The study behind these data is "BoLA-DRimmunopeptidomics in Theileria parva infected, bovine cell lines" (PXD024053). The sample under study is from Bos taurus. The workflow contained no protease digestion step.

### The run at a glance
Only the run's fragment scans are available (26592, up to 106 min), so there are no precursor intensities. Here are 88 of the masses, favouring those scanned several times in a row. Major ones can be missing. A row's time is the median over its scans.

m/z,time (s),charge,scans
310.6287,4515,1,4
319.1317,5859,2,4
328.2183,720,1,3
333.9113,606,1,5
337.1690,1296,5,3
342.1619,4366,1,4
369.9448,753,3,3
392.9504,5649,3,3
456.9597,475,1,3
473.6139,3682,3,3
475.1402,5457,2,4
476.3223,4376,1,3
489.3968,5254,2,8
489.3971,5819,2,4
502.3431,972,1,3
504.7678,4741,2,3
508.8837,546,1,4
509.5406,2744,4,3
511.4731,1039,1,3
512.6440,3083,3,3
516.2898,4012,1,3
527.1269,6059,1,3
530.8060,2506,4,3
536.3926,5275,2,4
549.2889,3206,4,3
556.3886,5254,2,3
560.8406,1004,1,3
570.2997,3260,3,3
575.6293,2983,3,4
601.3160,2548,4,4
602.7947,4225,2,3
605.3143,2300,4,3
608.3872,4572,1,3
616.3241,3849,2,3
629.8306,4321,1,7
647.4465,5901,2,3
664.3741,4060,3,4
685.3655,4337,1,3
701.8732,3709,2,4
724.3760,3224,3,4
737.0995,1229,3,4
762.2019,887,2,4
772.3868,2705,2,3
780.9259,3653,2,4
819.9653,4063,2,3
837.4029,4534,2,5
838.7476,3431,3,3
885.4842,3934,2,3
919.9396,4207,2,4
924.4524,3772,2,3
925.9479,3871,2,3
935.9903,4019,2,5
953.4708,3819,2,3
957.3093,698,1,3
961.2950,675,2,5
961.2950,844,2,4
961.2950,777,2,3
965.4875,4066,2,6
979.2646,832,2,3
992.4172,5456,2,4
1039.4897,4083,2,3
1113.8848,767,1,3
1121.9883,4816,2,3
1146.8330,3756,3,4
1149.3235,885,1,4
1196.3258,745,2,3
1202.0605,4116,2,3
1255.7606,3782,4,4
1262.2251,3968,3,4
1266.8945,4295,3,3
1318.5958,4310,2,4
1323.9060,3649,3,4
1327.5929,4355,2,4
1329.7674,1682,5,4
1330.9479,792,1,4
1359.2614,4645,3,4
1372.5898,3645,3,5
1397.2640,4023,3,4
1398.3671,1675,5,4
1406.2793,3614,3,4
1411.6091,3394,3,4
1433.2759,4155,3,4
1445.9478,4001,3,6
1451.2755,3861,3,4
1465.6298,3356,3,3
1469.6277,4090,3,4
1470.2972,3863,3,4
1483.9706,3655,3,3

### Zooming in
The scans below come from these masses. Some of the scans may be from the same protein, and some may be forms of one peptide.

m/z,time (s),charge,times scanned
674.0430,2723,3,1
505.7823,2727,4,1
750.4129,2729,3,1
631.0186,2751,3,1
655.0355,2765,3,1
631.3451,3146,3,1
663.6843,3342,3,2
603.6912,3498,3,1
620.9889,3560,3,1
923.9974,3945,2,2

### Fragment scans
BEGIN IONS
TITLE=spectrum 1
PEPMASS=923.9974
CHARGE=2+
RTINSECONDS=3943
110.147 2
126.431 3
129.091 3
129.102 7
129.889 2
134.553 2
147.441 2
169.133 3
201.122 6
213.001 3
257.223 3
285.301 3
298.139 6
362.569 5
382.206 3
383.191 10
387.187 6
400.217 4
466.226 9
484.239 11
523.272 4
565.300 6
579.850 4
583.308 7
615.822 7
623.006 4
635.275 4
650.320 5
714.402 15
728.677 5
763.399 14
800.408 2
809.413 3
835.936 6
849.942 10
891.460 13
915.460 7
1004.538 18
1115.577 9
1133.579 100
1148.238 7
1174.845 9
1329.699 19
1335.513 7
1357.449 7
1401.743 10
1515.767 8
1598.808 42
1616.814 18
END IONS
Peak labels: 714.402 = y7+ | 400.217 = b4+ | 650.320 = b6+ | 763.399 = b7+ | 891.460 = b8+ | 1004.538 = b9+ | 1133.579 = b10+ | 615.822 = b11++ | 1329.699 = b12+ | 1515.767 = b14+ | 1616.814 = b15+ | 382.206 = b4-H2O+ | 383.191 = b4-NH3+ | 1115.577 = b10-H2O+ | 1598.808 = b15-H2O+ | 201.122 = int TV | 387.187 = int VADT | 466.226 = int SKSY | 484.239 = int PVADT | 583.308 = int PVADTV
Likeliest peptide: SPSKSYIQLEPVADTVI, probability 99%
Protein: Pregnancy zone protein (LOC506828, F1MJK3)

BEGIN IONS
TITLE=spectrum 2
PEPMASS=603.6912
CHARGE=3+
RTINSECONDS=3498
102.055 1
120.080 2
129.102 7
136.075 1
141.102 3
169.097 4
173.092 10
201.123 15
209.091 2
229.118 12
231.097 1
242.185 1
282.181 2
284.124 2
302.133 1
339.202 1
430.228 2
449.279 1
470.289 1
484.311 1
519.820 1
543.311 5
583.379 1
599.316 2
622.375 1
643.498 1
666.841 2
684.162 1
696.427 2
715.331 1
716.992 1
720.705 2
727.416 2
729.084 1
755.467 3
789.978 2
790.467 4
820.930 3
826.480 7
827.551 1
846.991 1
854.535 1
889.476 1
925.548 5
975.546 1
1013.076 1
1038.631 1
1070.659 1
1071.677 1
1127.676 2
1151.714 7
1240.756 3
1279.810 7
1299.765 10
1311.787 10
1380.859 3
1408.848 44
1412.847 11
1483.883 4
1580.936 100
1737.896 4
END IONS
Peak labels: 173.092 = y2+ | 302.133 = y3+ | 430.228 = y4+ | 543.311 = y5+ | 755.467 = y7+ | 854.535 = y8+ | 1299.765 = y12+ | 1412.847 = y13+ | 1483.883 = y14+ | 1580.936 = y15+ | 229.118 = b2+ | 284.124 = y3-H2O+ | 1127.676 = y10-H2O+ | 201.123 = a2+ | 141.102 = int PA-CO | 169.097 = int PA | 242.185 = int LK | 282.181 = int PAL | 339.202 = int PALG | 484.311 = int LLKE | 599.316 = int PALGPY | 102.055 = imm(E) | 136.075 = imm(Y)
Likeliest peptide: VEPALGPYKVVLLKEPG, probability 99%
Protein: Pregnancy zone protein (LOC506828, F1MJK3)

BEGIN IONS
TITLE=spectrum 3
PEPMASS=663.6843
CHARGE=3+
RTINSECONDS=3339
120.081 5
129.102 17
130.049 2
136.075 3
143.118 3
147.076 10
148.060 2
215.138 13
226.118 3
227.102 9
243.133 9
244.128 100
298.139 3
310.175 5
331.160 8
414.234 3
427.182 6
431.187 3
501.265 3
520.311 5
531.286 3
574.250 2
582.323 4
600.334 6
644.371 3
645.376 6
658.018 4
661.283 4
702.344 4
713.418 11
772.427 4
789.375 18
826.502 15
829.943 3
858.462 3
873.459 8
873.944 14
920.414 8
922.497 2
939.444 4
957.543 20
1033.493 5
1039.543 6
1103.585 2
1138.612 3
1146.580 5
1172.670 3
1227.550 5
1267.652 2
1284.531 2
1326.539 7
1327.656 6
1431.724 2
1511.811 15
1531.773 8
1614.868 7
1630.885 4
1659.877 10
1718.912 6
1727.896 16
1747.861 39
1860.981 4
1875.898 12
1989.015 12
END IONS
Peak labels: 147.076 = y1+ | 244.128 = y2+ | 331.160 = y3+ | 414.234 = b4+ | 501.265 = b5+ | 600.334 = b6+ | 713.418 = b7+ | 826.502 = b8+ | 957.543 = b9+ | 1511.811 = b14+ | 829.943 = b15++ | 873.459 = b16++ | 130.049 = y1-NH3+ | 226.118 = y2-H2O+ | 227.102 = y2-NH3+ | 661.283 = y6-NH3+ | 582.323 = b6-H2O+ | 1727.896 = b16-H2O+ | 143.118 = a2+ | 298.139 = int PEA | 427.182 = int PEAE | 574.250 = int PEAEF | 120.081 = imm(F)
Likeliest peptide: AVDKSVLLMKPEAEFSPQ, probability 99%
Protein: Pregnancy zone protein (LOC506828, F1MJK3)
Probably co-isolated: LESQTYEVFEKDPIKY/3 at m/z 663.67, with 243.133 = b2+ | 310.175 = y2+ | 520.311 = y4+ | 1039.543 = y8+ | 1138.612 = y9+ | 1267.652 = y10+ | 1531.773 = y12+ | 1875.898 = y15+

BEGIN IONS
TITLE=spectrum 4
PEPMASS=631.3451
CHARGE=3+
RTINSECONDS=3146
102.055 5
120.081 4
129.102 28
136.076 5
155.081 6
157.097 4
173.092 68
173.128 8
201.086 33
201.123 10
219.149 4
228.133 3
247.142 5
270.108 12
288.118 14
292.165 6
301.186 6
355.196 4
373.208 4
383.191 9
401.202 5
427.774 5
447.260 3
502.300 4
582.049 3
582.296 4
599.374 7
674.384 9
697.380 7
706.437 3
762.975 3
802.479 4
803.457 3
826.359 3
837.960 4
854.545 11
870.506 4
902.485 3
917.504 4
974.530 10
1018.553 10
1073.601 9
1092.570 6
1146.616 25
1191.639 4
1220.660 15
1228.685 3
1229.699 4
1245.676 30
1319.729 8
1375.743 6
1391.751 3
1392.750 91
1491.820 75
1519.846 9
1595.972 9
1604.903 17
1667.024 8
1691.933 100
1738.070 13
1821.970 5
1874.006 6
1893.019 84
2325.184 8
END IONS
Peak labels: 173.092 = y2+ | 301.186 = y3+ | 674.384 = y6+ | 802.479 = y7+ | 917.504 = y8+ | 1018.553 = y9+ | 1146.616 = y10+ | 1245.676 = y11+ | 1392.750 = y12+ | 1491.820 = y13+ | 1604.903 = y14+ | 1691.933 = y15+ | 201.086 = b2+ | 288.118 = b3+ | 401.202 = b4+ | 155.081 = y2-H2O+ | 837.960 = y15-NH3++ | 902.485 = y16-NH3++ | 270.108 = b3-H2O+ | 383.191 = b4-H2O+ | 373.208 = a4+ | 173.128 = int SL-CO | 201.123 = int SL | 219.149 = int VF-CO | 228.133 = int VQ | 247.142 = int VF | 292.165 = int YK | 447.260 = int SLVF | 502.300 = int KPIY | 102.055 = imm(E) | 120.081 = imm(F) | 136.076 = imm(Y)
Likeliest peptide: AESLVFVQTDKPIYKPG, probability 99%
Protein: Pregnancy zone protein (LOC506828, F1MJK3)

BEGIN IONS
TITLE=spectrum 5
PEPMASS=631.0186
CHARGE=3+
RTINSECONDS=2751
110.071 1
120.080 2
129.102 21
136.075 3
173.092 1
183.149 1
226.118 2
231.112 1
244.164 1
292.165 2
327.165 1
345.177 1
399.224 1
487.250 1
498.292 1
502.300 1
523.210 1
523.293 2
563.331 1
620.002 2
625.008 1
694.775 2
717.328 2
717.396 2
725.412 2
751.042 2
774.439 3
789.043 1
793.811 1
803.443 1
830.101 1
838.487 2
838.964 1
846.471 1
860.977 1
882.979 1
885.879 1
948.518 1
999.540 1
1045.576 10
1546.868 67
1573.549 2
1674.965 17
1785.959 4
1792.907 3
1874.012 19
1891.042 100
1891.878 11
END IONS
Peak labels: 563.331 = y4+ | 948.518 = y8+ | 1045.576 = y9+ | 523.293 = y9++ | 725.412 = y12++ | 1546.868 = y13+ | 1674.965 = y14+ | 345.177 = b3+ | 173.092 = b3++ | 846.471 = b7+ | 327.165 = b3-H2O+ | 1891.042 = parent+ | 502.300 = int KPIY | 120.080 = imm(F) | 136.075 = imm(Y)
Likeliest peptide: TDKPIYKPGQTVQFRI, probability 90%
Protein: Pregnancy zone protein (LOC506828, F1MJK3)

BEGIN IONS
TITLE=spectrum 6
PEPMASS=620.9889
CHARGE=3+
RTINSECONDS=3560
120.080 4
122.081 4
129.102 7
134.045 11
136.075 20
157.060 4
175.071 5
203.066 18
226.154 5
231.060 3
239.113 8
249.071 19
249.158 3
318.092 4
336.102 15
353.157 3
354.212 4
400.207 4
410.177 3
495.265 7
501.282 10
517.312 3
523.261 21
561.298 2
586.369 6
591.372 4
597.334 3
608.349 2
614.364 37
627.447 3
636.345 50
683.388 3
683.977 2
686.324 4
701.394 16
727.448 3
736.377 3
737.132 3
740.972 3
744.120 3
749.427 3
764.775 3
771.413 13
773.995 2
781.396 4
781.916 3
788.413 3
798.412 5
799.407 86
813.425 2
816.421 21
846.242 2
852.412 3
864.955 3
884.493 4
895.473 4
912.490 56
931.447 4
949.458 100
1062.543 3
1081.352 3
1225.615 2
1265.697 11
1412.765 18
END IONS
Peak labels: 134.045 = y1+ | 249.071 = y2+ | 336.102 = y3+ | 852.412 = y7+ | 949.458 = y8+ | 1062.543 = y9+ | 1225.615 = y10+ | 239.113 = b2+ | 353.157 = b3+ | 410.177 = b4+ | 523.261 = b5+ | 636.345 = b6+ | 799.407 = b7+ | 400.207 = b7++ | 912.490 = b8+ | 1265.697 = b11+ | 1412.765 = b12+ | 231.060 = y2-H2O+ | 318.092 = y3-H2O+ | 931.447 = y8-H2O+ | 781.396 = b7-H2O+ | 895.473 = b8-NH3+ | 495.265 = a5+ | 608.349 = a6+ | 771.413 = a7+ | 884.493 = a8+ | 175.071 = int SD-CO | 203.066 = int SD | 226.154 = int PK | 354.212 = int PKQ | 501.282 = int PKQF | 517.312 = int KQFI | 614.364 = int PKQFI | 701.394 = int PKQFIS | 120.080 = imm(F) | 136.075 = imm(Y)
Likeliest peptide: THNGIIYIPKQFISDD, probability 99%
Protein: Pregnancy zone protein (LOC506828, F1MJK3)

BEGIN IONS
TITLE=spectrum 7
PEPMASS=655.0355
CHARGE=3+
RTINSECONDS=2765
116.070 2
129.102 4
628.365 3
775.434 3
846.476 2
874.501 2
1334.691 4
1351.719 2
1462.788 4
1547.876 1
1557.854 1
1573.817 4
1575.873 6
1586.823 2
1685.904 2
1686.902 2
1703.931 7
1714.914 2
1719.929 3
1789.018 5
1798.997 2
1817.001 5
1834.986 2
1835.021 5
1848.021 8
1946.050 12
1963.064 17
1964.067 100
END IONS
Peak labels: 116.070 = y1+ | 1547.876 = y13+ | 1834.986 = y16+ | 628.365 = b6+ | 775.434 = b7+ | 874.501 = b8+ | 1719.929 = b15+ | 1848.021 = b16+
Likeliest peptide: KAESLVFVQTDKPIYKP, probability 90%
Protein: Pregnancy zone protein (LOC506828, F1MJK3)
Probably co-isolated: EQRGGRVFIYQKIQLE/3 at m/z 655.36, with 1334.691 = b11+ | 1462.788 = b12+ | 1575.873 = b13+ | 1703.931 = b14+ | 1835.021 = y15+

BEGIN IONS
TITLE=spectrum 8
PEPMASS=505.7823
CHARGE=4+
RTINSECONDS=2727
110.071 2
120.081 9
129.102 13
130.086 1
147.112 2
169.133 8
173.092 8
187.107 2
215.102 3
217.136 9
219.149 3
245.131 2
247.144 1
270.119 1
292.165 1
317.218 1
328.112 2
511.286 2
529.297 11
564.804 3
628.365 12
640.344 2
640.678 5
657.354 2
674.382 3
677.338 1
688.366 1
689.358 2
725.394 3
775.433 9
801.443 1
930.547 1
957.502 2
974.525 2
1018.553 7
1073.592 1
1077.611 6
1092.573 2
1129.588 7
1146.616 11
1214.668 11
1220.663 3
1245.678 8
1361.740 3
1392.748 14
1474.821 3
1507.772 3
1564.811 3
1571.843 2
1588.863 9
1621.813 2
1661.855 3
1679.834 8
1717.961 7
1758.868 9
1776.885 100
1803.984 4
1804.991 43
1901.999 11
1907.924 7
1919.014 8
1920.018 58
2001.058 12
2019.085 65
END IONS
Relative to scan 7, the neutral mass is about 57.02 Da heavier. Recurring here: scan 7's b6+ and b7+. Shifted by that mass: scan 7's y1+ to 173.092 (y2+ here).
Peak labels: 173.092 = y2+ | 674.382 = y6+ | 1018.553 = y9+ | 1146.616 = y10+ | 1245.678 = y11+ | 1392.748 = y12+ | 529.297 = b5+ | 628.365 = b6+ | 775.433 = b7+ | 657.354 = y6-NH3+ | 1129.588 = y10-NH3+ | 564.804 = y10-H2O++ | 688.366 = y12-NH3++ | 511.286 = b5-H2O+ | 120.081 = imm(F)
Likeliest peptide: KAESLVFVQTDKPIYKPG, probability 90%
Protein: Pregnancy zone protein (LOC506828, F1MJK3)
Probably co-isolated: LMPDDFKAYSKIKVDNH/4 at m/z 506.01, with 245.131 = b2+ | 270.119 = y2+ | 725.394 = y6+ | 1564.811 = y13+ | 1679.834 = y14+ | 1776.885 = y15+ | 1907.924 = y16+

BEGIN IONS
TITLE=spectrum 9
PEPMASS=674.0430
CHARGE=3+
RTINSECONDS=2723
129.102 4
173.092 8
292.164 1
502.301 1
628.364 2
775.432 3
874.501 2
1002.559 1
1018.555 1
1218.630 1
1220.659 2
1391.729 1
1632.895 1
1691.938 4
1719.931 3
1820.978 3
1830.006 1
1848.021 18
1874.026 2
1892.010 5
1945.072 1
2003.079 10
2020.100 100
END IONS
Same neutral mass as scan 8, at another charge and at about the same time. The peaks in common include that scan's b6+, b7+, y2+ and y9+.
Peak labels: 173.092 = y2+ | 1018.555 = y9+ | 1691.938 = y15+ | 1820.978 = y16+ | 1892.010 = y17+ | 628.364 = b6+ | 775.432 = b7+ | 874.501 = b8+ | 1002.559 = b9+ | 1218.630 = b11+ | 1719.931 = b15+ | 1848.021 = b16+ | 1945.072 = b17+ | 1830.006 = b16-H2O+ | 2020.100 = parent+ | 502.301 = int KPIY
Likeliest peptide: KAESLVFVQTDKPIYKPG, probability 99%
Protein: Pregnancy zone protein (LOC506828, F1MJK3)

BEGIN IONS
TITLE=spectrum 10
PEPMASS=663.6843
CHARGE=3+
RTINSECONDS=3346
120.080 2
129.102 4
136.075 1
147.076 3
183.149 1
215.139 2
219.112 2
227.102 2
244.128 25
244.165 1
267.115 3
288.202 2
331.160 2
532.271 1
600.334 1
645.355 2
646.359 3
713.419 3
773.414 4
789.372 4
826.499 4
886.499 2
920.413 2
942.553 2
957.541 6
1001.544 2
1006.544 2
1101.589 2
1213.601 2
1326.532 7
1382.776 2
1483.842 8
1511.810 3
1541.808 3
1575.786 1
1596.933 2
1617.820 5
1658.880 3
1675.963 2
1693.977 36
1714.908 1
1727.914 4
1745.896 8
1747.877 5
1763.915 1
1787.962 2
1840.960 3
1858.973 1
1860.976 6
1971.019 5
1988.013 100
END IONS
The same precursor as scan 3 and at about the same time. Recurring here: scan 3's b6+, b7+, b8+, b9+, b14+, y1+, y2+ and y3+.
Peak labels: 147.076 = y1+ | 244.128 = y2+ | 331.160 = y3+ | 600.334 = b6+ | 713.419 = b7+ | 826.499 = b8+ | 957.541 = b9+ | 1382.776 = b13+ | 1511.810 = b14+ | 1658.880 = b15+ | 1745.896 = b16+ | 227.102 = y2-NH3+ | 120.080 = imm(F)
Likeliest peptide: AVDKSVLLMKPEAEFSPQ, probability 99%
Protein: Pregnancy zone protein (LOC506828, F1MJK3)

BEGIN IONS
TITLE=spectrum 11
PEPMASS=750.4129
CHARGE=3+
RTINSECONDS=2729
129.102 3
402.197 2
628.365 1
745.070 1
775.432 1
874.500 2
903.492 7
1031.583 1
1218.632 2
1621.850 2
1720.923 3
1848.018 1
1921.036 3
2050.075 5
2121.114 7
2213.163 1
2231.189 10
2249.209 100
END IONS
Compared with scan 9, this peptide measures about 229.11 Da heavier. Recurring here: that scan's b6+, b7+, b8+, b11+ and b16+. Moved by the same mass: that scan's y2+ to 402.197 (y4+ here), y15+ to 1921.036 (y17+ here), y16+ to 2050.075 (y18+ here), y17+ to 2121.114 (y19+ here).
Peak labels: 402.197 = y4+ | 903.492 = y8+ | 1031.583 = y9+ | 1621.850 = y14+ | 1720.923 = y15+ | 1921.036 = y17+ | 2050.075 = y18+ | 2121.114 = y19+ | 628.365 = b6+ | 775.432 = b7+ | 874.500 = b8+ | 1218.632 = b11+ | 1848.018 = b16+ | 2249.209 = parent+
Likeliest peptide: KAESLVFVQTDKPIYKPGQT, probability 99%
Protein: Pregnancy zone protein (LOC506828, F1MJK3)

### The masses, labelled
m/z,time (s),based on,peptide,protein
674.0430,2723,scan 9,KAESLVFVQTDKPIYKPG,Pregnancy zone protein (F1MJK3)
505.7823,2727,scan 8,KAESLVFVQTDKPIYKPG,Pregnancy zone protein (F1MJK3)
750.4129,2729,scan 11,KAESLVFVQTDKPIYKPGQT,Pregnancy zone protein (F1MJK3)
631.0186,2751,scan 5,TDKPIYKPGQTVQFRI,Pregnancy zone protein (F1MJK3)
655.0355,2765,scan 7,KAESLVFVQTDKPIYKP,Pregnancy zone protein (F1MJK3)
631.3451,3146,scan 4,AESLVFVQTDKPIYKPG,Pregnancy zone protein (F1MJK3)
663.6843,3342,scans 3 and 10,AVDKSVLLMKPEAEFSPQ,Pregnancy zone protein (F1MJK3)
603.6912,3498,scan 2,VEPALGPYKVVLLKEPG,Pregnancy zone protein (F1MJK3)
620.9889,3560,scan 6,THNGIIYIPKQFISDD,Pregnancy zone protein (F1MJK3)
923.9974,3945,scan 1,SPSKSYIQLEPVADTVI,Pregnancy zone protein (F1MJK3)

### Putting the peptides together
- Scans 1, 2, 3, 4, 5, 6, 7, 8, 9, 10 and 11: 9 peptides of Pregnancy zone protein (LOC506828, F1MJK3). These scans cover residues 119-143, 191-207, 449-465, 595-612 and 646-661 of its 1491 residues.